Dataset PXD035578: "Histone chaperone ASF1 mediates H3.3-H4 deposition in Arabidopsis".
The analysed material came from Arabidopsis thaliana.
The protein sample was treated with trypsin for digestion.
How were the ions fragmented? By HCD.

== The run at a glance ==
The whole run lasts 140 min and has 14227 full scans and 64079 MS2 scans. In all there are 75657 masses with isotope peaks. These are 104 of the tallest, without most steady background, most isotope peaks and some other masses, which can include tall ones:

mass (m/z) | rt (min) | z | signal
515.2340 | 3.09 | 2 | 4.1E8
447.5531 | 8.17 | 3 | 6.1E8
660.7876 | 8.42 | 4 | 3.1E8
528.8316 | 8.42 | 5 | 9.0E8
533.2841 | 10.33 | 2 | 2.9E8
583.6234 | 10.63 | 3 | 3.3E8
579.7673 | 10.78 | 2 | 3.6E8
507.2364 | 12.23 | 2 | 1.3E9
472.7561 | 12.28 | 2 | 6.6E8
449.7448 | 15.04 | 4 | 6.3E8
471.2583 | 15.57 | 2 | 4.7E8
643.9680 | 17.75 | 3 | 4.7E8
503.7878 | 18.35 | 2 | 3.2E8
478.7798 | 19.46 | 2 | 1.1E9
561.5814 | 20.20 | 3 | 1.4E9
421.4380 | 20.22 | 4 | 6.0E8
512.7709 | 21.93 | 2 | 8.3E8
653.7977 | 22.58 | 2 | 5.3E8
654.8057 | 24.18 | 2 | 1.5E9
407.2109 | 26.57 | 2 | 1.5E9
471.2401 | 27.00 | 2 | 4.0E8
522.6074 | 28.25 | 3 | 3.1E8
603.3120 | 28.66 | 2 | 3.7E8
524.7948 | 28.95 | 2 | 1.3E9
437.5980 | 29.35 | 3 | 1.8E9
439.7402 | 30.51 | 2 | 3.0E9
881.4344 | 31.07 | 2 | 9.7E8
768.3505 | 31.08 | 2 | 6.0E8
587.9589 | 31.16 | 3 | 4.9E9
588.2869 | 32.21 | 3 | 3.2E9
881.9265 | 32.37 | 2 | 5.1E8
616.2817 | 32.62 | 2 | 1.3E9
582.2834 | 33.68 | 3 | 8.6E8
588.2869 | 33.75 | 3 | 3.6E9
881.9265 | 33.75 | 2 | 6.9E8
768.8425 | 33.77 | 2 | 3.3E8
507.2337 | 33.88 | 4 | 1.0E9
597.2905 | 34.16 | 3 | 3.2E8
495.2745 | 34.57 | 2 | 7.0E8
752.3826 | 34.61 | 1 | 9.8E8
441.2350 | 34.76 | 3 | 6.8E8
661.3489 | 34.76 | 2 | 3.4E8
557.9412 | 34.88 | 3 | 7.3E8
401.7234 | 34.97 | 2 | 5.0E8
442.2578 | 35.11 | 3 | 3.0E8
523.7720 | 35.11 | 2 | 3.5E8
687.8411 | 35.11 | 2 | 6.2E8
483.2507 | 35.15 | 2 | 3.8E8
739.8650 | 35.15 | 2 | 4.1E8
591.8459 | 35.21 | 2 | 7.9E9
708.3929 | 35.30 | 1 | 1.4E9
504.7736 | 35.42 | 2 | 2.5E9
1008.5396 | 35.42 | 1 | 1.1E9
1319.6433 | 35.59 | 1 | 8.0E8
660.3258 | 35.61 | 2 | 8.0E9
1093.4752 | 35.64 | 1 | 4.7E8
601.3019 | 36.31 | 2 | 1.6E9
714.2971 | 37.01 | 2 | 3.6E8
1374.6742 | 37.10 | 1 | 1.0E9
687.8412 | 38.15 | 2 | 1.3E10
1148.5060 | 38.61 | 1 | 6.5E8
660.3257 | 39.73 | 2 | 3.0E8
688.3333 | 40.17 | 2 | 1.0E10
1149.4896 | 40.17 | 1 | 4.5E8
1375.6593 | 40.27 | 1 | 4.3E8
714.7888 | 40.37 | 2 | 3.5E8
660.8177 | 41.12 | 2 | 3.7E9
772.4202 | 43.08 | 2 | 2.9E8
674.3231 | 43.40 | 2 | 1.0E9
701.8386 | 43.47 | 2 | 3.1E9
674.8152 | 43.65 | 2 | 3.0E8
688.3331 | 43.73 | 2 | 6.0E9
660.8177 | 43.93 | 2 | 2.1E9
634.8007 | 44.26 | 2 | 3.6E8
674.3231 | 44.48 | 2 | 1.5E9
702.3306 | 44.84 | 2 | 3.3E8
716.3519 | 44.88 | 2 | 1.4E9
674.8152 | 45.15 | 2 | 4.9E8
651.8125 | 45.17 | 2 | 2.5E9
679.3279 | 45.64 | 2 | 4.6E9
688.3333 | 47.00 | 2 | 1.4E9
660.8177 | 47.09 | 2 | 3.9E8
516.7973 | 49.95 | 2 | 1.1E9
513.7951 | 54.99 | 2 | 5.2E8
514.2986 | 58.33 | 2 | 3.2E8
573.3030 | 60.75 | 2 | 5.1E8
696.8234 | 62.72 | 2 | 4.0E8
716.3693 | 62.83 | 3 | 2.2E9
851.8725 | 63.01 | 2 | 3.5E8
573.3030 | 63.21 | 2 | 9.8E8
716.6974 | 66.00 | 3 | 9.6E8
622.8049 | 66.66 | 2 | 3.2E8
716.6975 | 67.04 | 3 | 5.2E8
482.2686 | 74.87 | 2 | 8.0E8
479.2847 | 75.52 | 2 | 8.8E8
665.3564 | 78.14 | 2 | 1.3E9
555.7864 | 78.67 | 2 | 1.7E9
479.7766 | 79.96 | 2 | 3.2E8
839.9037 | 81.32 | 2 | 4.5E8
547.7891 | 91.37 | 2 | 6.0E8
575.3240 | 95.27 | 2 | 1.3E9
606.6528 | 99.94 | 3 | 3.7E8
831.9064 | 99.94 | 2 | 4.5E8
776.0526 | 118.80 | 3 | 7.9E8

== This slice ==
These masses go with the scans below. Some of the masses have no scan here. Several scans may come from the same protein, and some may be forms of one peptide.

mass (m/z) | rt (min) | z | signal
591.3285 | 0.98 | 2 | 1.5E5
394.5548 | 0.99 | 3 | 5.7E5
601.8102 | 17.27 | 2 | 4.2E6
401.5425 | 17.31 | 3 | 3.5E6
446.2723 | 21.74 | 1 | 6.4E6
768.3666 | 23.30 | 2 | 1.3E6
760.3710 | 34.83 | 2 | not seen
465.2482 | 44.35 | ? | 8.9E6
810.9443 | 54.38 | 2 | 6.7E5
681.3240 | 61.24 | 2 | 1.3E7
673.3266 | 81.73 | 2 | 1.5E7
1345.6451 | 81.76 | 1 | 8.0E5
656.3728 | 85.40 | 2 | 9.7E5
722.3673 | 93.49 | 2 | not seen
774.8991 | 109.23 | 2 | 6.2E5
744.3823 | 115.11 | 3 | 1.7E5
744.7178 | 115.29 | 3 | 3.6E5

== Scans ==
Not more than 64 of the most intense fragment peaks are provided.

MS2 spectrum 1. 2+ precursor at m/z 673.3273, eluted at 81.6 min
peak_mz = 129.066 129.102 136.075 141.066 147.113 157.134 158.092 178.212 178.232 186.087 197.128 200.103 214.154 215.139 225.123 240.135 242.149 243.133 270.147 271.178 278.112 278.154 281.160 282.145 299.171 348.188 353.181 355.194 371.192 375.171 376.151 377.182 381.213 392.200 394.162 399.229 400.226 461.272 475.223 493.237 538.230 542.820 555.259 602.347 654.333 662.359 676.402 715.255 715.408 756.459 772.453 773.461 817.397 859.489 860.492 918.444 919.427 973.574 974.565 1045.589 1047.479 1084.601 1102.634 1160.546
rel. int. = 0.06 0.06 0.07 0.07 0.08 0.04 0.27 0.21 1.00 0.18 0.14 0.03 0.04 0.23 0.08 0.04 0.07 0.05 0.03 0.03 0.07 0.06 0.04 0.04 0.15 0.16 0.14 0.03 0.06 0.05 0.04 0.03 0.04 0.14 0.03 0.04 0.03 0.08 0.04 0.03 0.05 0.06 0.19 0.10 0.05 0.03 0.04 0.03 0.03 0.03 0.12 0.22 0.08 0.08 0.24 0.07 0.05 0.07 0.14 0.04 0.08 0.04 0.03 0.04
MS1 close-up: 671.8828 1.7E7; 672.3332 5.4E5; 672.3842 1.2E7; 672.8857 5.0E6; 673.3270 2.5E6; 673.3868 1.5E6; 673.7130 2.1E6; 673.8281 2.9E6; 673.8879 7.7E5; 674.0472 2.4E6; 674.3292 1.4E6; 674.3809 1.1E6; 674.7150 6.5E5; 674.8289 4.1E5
Hits:
* NALETYVYNMK (99%)
From: Heat shock 70 kDa protein BIP2 (BIP2, Q39043) (or a close relative)
Assignments: 129.102 -> y1-18, 136.075 -> immonium Y, 147.113 -> y1, 158.092 -> a2, 186.087 -> b2, 271.178 -> a3, 278.154 -> y2, 281.160 -> b3-18, 282.145 -> b3-17, 299.171 -> b3, 375.171 -> y3-17, 376.151 -> int(ETY-18), 377.182 -> int(VYN), 392.200 -> y3, 394.162 -> int(ETY), 538.230 -> y4-17, 555.259 -> y4, 654.333 -> y5, 817.397 -> y6, 918.444 -> y7, 1047.479 -> y8

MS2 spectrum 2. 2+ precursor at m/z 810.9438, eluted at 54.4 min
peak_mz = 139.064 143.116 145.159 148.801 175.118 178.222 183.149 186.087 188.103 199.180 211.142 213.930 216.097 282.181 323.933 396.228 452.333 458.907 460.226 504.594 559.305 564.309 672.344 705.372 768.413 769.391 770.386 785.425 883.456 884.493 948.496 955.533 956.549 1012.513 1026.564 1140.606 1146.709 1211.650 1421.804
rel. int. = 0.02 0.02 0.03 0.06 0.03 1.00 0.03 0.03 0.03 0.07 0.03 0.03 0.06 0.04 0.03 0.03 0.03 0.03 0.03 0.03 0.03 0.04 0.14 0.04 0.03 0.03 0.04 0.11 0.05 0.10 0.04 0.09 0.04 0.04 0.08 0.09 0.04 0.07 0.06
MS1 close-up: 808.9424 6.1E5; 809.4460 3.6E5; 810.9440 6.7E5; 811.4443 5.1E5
Hits:
* QAPIANAAVLPQSQGR (99%)
From: Rhomboid-like protein 15 (RBL15, Q8LB17)
Assignments: 175.118 -> y1, 282.181 -> int(API), 672.344 -> y6, 768.413 -> y7-17, 785.425 -> y7, 884.493 -> y8, 955.533 -> y9, 1026.564 -> y10, 1140.606 -> y11, 1211.650 -> y12, 1421.804 -> y14

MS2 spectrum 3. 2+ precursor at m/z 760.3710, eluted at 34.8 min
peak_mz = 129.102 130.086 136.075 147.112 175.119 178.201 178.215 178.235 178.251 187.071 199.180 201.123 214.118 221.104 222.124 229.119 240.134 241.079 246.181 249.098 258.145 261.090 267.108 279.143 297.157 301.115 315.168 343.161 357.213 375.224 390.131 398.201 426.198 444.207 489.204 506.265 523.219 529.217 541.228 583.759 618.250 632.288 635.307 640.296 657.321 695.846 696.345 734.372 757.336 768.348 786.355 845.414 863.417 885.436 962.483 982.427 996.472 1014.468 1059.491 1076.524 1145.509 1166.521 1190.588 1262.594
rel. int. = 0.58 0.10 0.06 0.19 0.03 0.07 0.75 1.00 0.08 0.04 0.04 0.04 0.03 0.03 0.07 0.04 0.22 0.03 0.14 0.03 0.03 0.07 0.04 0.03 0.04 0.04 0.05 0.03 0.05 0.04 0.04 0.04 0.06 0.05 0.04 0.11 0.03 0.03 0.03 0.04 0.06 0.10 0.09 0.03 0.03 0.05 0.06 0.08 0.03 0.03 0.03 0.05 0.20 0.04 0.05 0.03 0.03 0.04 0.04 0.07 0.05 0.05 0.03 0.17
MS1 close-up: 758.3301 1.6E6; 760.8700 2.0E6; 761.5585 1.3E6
Hits:
* EKGENVEVEMEVK (99%)
From: Uncharacterized protein (At1g56660, A0A384KN78)
Assignments: 129.102 -> y1-18, 130.086 -> y1-17, 147.112 -> y1, 240.134 -> b2-18, 246.181 -> y2, 258.145 -> b2, 297.157 -> b3-18, 301.115 -> int(GEN), 315.168 -> b3, 343.161 -> int(ENV), 357.213 -> y3-18, 375.224 -> y3, 390.131 -> int(EME), 426.198 -> b4-18, 444.207 -> b4, 489.204 -> int(EVEM), 506.265 -> y4, 541.228 -> b5-17, 635.307 -> y5, 640.296 -> b6-17, 657.321 -> b6, 695.846 -> y12^2, 696.345 -> y12^2 isotope, 734.372 -> y6, 768.348 -> b7-18, 786.355 -> b7, 845.414 -> y7-18, 863.417 -> y7, 885.436 -> b8, 962.483 -> y8, 996.472 -> b9-18, 1014.468 -> b9, 1059.491 -> y9-17, 1076.524 -> y9, 1145.509 -> b10, 1262.594 -> y11

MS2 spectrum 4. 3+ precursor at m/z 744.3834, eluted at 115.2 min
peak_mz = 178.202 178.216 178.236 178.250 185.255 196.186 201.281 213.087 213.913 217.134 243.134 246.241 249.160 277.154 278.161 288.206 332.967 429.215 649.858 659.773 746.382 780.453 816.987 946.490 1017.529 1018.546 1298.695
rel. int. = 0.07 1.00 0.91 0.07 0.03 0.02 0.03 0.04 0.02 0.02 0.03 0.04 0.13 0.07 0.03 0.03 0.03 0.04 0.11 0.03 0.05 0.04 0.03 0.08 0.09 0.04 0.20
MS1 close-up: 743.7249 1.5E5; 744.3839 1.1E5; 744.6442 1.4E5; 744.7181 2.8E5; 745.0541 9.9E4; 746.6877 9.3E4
Hits:
* LYEAPDPFPALASIAEQDRK (90%)
From: Protein CASP (CASP, Q9LS42)
Assignments: 249.160 -> a2, 277.154 -> b2, 649.858 -> y12^2, 746.382 -> y6, 946.490 -> y8, 1017.529 -> y9, 1298.695 -> y12

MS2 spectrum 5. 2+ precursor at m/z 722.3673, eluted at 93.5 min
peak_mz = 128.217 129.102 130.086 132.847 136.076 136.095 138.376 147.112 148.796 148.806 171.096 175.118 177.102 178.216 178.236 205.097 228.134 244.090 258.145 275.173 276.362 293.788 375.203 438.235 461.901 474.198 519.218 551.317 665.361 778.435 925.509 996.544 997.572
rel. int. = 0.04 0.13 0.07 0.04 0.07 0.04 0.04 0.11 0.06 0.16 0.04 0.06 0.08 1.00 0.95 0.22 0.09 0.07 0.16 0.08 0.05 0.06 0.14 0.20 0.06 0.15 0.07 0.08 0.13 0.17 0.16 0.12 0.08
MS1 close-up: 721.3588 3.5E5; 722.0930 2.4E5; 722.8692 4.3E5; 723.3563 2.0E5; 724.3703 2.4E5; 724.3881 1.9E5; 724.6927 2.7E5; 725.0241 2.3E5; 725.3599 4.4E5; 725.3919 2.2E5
Hits:
* FGENAFLNIYQK (99%)
From: Protein CASP (CASP, Q9LS42)
Assignments: 129.102 -> y1-18, 130.086 -> y1-17, 136.076 -> immonium Y, 147.112 -> y1, 177.102 -> a2, 205.097 -> b2, 258.145 -> y2-17, 275.173 -> y2, 375.203 -> int(FLN), 438.235 -> y3, 519.218 -> b5, 551.317 -> y4, 665.361 -> y5, 778.435 -> y6, 925.509 -> y7, 996.544 -> y8

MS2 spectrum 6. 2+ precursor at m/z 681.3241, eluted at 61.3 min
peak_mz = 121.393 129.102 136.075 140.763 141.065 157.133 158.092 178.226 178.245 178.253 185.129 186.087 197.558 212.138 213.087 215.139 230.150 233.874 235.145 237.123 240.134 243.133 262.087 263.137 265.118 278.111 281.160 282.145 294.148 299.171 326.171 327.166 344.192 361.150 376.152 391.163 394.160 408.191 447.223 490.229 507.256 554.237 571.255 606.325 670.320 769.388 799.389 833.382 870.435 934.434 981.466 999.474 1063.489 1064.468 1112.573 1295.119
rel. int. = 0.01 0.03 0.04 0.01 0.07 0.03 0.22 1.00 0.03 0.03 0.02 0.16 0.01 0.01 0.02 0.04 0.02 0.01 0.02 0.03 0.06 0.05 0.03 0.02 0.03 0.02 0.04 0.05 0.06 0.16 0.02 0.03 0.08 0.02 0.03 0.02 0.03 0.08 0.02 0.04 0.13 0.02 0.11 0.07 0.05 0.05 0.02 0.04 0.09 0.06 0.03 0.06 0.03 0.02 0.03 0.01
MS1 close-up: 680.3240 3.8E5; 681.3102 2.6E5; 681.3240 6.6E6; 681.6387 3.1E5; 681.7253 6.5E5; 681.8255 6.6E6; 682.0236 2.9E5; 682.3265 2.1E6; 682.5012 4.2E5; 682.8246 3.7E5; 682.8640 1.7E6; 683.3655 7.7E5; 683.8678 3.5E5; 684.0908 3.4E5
Against scan 1, this peptide measures about 15.99 Da heavier. The peaks in common include scan 1's b2 and b3. Moved by the same mass: that scan's y2 to 294.148, y3 to 408.191, y4 to 571.255, y5 to 670.320, y6 to 833.382.
Hits:
* NALETYVYNM(ox)K (99%)
From: Heat shock 70 kDa protein BIP2 (BIP2, Q39043) (or a close relative)
Assignments: 129.102 -> y1-18, 136.075 -> immonium Y, 158.092 -> a2, 186.087 -> b2, 230.150 -> y2-64, 281.160 -> b3-18, 282.145 -> b3-17, 294.148 -> y2, 299.171 -> b3, 344.192 -> y3-64, 376.152 -> int(ETY-18), 391.163 -> y3-17, 394.160 -> int(ETY), 408.191 -> y3, 507.256 -> y4-64, 571.255 -> y4, 606.325 -> y5-64, 670.320 -> y5, 769.388 -> y6-64, 833.382 -> y6, 870.435 -> y7-64, 934.434 -> y7, 999.474 -> y8-64

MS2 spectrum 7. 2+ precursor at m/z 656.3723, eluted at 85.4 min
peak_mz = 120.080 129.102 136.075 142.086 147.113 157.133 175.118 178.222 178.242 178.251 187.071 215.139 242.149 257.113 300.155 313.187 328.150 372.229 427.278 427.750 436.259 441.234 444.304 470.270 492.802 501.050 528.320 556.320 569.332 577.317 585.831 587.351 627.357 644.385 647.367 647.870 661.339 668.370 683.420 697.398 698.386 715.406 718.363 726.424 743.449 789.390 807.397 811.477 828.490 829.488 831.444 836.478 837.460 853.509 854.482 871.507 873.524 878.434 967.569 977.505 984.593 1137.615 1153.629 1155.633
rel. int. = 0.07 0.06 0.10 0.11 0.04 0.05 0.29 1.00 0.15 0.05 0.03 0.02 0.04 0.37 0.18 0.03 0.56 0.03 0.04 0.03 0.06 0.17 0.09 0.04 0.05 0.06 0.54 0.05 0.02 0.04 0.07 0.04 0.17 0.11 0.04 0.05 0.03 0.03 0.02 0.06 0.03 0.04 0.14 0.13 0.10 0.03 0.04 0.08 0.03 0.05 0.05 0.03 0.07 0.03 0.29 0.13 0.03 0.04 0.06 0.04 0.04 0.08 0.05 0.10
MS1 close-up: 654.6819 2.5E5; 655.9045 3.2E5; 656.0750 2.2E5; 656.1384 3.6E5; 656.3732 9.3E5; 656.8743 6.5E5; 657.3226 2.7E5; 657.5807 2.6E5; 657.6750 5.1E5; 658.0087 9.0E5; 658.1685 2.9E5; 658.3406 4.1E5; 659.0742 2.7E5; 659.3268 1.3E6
Hits:
* (ac)-VDAIQVAELRR (99%)
From: TPR repeat-containing thioredoxin TDX (TDX, Q8VWG7)
Assignments: 142.086 -> b1, 175.118 -> y1, 187.071 -> int(DA), 242.149 -> int(IQ), 257.113 -> b2, 300.155 -> a3, 313.187 -> int(AIQ), 328.150 -> b3, 372.229 -> y6^2, 427.278 -> y3-17, 427.750 -> y7-17^2, 436.259 -> y7^2, 441.234 -> b4, 444.304 -> y3, 470.270 -> int(AELR), 492.802 -> y8^2, 528.320 -> y9^2, 556.320 -> y4-17, 577.317 -> y10-17^2, 585.831 -> y10^2, 627.357 -> y5-17, 644.385 -> y5, 647.367 -> precursor-18^2, 647.870 -> precursor-18^2 isotope, 726.424 -> y6-17, 743.449 -> y6, 853.509 -> y7-18, 854.482 -> y7-17, 871.507 -> y7, 967.569 -> y8-17, 984.593 -> y8, 1137.615 -> b10, 1153.629 -> y10-17

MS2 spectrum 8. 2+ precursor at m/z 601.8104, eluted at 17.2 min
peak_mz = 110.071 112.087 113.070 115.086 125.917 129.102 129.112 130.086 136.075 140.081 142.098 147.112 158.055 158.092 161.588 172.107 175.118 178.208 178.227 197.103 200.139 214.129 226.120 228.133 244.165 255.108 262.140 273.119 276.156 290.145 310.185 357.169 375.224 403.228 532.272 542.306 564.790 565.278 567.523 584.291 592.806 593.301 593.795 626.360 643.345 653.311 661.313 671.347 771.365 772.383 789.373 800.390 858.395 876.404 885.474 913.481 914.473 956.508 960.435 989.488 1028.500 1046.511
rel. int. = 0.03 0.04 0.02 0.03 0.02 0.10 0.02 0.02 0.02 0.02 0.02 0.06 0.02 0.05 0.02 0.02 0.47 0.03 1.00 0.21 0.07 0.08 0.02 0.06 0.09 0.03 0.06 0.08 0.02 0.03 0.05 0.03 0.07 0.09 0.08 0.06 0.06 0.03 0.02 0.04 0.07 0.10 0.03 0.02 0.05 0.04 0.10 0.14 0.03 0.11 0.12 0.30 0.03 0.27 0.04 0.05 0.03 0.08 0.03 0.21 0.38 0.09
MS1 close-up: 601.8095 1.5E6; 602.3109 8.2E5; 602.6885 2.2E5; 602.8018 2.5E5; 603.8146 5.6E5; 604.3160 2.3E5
Hits:
* GRLSQEEIDR (99%)
From: Heat shock 70 kDa protein BIP2 (BIP2, Q39043) (or a close relative)
Assignments: 112.087 -> immonium R-17, 129.112 -> immonium R, 158.092 -> y1-17, 175.118 -> y1, 197.103 -> b2-17, 214.129 -> b2, 273.119 -> y2-17, 290.145 -> y2, 310.185 -> b3-17, 403.228 -> y3, 532.272 -> y4, 542.306 -> b5, 564.790 -> y9-17^2, 592.806 -> precursor-18^2, 593.301 -> precursor-17^2, 661.313 -> y5, 671.347 -> b6, 771.365 -> y6-18, 789.373 -> y6, 800.390 -> b7, 858.395 -> y7-18, 876.404 -> y7, 885.474 -> a8, 913.481 -> b8, 989.488 -> y8, 1028.500 -> b9

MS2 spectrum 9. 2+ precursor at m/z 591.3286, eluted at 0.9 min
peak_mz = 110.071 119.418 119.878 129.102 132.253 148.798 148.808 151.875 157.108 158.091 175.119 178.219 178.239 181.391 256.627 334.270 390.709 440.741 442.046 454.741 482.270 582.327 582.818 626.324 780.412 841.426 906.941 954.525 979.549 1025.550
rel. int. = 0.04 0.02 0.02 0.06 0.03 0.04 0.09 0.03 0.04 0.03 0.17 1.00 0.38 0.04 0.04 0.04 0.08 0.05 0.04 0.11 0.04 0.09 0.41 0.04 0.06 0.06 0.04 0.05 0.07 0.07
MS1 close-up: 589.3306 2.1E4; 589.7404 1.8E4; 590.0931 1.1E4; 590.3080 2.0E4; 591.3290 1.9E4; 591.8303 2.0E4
Hits:
* RALSSQHQVR (99%)
From: Heat shock 70 kDa protein BIP2 (BIP2, Q39043) (or a close relative)
Assignments: 110.071 -> immonium H, 157.108 -> y1-18, 158.091 -> y1-17, 175.119 -> y1, 390.709 -> b7^2, 454.741 -> b8^2, 582.327 -> precursor-18^2, 582.818 -> precursor-17^2, 626.324 -> b6-17, 780.412 -> b7, 841.426 -> y7, 954.525 -> y8, 1025.550 -> y9

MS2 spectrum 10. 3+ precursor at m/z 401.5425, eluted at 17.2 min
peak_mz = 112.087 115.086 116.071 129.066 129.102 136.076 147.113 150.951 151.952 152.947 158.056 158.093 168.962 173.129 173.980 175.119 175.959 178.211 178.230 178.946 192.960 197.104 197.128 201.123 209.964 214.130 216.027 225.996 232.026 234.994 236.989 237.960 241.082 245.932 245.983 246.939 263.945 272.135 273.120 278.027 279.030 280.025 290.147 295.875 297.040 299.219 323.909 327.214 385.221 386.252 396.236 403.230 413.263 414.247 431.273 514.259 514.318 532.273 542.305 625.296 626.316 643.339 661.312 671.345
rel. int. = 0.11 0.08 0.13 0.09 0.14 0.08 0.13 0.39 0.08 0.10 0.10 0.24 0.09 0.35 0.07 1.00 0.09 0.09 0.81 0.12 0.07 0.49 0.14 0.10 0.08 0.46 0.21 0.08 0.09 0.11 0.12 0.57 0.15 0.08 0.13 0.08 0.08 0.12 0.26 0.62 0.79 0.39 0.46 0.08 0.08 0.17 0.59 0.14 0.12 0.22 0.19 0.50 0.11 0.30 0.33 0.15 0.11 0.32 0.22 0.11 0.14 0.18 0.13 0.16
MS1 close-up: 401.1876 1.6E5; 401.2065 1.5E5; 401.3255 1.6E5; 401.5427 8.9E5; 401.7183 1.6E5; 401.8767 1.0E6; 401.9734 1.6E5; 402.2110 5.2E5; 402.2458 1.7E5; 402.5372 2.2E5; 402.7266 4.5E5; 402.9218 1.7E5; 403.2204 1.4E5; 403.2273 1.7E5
The same neutral mass as scan 8, in a different charge state and at about the same time. Shared peaks include that scan's b2, b5, b6, y1, y2, y3, y4 and y5.
Hits:
* GRLSQEEIDR (99%)
From: Heat shock 70 kDa protein BIP2 (BIP2, Q39043) (or a close relative)
Assignments: 112.087 -> immonium R-17, 158.093 -> y1-17, 175.119 -> y1, 197.104 -> b2-17, 214.130 -> b2, 272.135 -> y2-18, 273.120 -> y2-17, 290.147 -> y2, 299.219 -> a3, 327.214 -> b3, 385.221 -> y3-18, 386.252 -> a4, 396.236 -> b4-18, 403.230 -> y3, 414.247 -> b4, 514.259 -> y4-18, 532.273 -> y4, 542.305 -> b5, 661.312 -> y5, 671.345 -> b6

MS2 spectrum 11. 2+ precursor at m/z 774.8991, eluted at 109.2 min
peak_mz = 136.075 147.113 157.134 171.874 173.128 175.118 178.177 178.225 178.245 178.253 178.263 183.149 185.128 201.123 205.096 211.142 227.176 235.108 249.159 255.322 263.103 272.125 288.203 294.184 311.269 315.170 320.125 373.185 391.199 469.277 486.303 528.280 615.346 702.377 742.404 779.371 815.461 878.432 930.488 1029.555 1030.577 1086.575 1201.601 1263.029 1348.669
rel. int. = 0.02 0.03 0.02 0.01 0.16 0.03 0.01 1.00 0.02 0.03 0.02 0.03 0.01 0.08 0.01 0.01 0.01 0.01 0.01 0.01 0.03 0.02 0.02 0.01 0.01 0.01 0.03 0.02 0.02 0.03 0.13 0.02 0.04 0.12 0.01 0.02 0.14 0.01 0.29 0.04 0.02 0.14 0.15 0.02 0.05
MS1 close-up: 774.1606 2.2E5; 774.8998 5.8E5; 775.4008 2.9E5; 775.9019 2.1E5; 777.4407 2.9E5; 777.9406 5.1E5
Hits:
* SLFDGVDLSEPLTR (99%)
From: Heat shock 70 kDa protein BIP2 (BIP2, Q39043)
Assignments: 173.128 -> a2, 175.118 -> y1, 183.149 -> int(PL-28), 201.123 -> b2, 211.142 -> int(PL), 235.108 -> int(FD-28), 263.103 -> int(FD), 272.125 -> int(DGV), 320.125 -> int(FDG), 469.277 -> y4-17, 486.303 -> y4, 615.346 -> y5, 702.377 -> y6, 815.461 -> y7, 930.488 -> y8, 1029.555 -> y9, 1086.575 -> y10, 1201.601 -> y11, 1348.669 -> y12

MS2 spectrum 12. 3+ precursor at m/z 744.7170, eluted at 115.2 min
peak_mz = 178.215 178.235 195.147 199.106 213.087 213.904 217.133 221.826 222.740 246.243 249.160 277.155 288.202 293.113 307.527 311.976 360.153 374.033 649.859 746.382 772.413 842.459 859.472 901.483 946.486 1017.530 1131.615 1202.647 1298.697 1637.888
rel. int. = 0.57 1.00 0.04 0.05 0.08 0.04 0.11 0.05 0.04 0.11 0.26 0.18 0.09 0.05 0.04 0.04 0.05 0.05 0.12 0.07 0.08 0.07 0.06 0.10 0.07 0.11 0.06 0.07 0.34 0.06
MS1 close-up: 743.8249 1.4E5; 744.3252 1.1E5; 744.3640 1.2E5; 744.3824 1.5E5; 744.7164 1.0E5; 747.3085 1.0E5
Hits:
* LYEAPDPFPALASIAEQDRK isolated at M+1 (90%)
From: Protein CASP (CASP, Q9LS42)
Assignments: 249.160 -> a2, 277.155 -> b2, 360.153 -> int(DPF), 649.859 -> y12^2, 746.382 -> y6, 859.472 -> y7, 946.486 -> y8, 1017.530 -> y9, 1298.697 -> y12

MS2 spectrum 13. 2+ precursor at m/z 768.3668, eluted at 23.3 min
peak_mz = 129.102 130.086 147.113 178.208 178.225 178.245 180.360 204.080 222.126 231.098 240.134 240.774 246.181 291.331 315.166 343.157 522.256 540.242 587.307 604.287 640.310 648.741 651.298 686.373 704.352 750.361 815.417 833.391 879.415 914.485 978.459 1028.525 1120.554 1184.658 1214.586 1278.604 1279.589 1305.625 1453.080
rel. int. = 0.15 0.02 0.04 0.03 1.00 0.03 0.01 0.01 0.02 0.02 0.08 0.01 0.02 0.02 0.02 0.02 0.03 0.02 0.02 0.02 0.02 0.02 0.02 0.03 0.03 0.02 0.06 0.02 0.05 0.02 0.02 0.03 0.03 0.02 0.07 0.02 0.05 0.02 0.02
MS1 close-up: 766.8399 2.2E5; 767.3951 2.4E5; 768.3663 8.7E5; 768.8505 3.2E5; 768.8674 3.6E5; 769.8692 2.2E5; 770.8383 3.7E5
Compared with scan 3, this peptide measures about 15.99 Da heavier. The peaks in common include that scan's b3, y1 and y2. Moved by the same mass: scan 3's y4 to 522.256, y5 to 651.298, y6 to 750.361, y7 to 879.415, y11 to 1278.604.
Hits:
* EKGENVEVEM(ox)EVK (99%)
From: Uncharacterized protein (At1g56660, A0A384KN78)
Assignments: 129.102 -> y1-18, 130.086 -> y1-17, 147.113 -> y1, 240.134 -> b2-18, 246.181 -> y2, 315.166 -> b3, 522.256 -> y4, 540.242 -> b5-18, 587.307 -> y5-64, 651.298 -> y5, 686.373 -> y6-64, 750.361 -> y6, 815.417 -> y7-64, 879.415 -> y7, 914.485 -> y8-64, 1028.525 -> y9-64, 1214.586 -> y11-64, 1278.604 -> y11

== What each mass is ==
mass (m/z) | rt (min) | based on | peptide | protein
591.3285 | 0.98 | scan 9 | RALSSQHQVR | BIP2 (or a close relative)
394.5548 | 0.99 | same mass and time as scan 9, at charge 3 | RALSSQHQVR | BIP2 (or a close relative)
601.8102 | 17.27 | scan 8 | GRLSQEEIDR | BIP2 (or a close relative)
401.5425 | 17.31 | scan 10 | GRLSQEEIDR | BIP2 (or a close relative)
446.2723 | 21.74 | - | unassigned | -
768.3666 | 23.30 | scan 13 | EKGENVEVEM(ox)EVK | Uncharacterized protein (A0A384KN78)
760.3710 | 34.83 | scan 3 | EKGENVEVEMEVK | Uncharacterized protein (A0A384KN78)
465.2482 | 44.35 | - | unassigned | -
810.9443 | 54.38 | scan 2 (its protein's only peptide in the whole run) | QAPIANAAVLPQSQGR | RBL15 (rests on one peptide)
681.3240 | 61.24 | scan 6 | NALETYVYNM(ox)K | BIP2 (or a close relative)
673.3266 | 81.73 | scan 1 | NALETYVYNMK | BIP2 (or a close relative)
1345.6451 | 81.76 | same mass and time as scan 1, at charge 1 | NALETYVYNMK | BIP2 (or a close relative)
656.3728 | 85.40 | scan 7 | (ac)-VDAIQVAELRR | TDX
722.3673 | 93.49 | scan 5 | FGENAFLNIYQK | CASP
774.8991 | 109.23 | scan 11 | SLFDGVDLSEPLTR | BIP2
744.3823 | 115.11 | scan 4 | LYEAPDPFPALASIAEQDRK | CASP
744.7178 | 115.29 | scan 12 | LYEAPDPFPALASIAEQDRK isolated at M+1 | CASP

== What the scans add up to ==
- Scans 1, 6, 8, 9, 10 and 11: 4 peptides of Heat shock 70 kDa protein BIP2 (BIP2, Q39043). These scans cover residues 303-312, 317-330, 539-548 and 571-581 of its 668 residues. 3 of the peptides could also come from a close relative.
- Scans 4, 5 and 12: 2 peptides of Protein CASP (CASP, Q9LS42). These scans cover residues 105-136 of its 689 residues.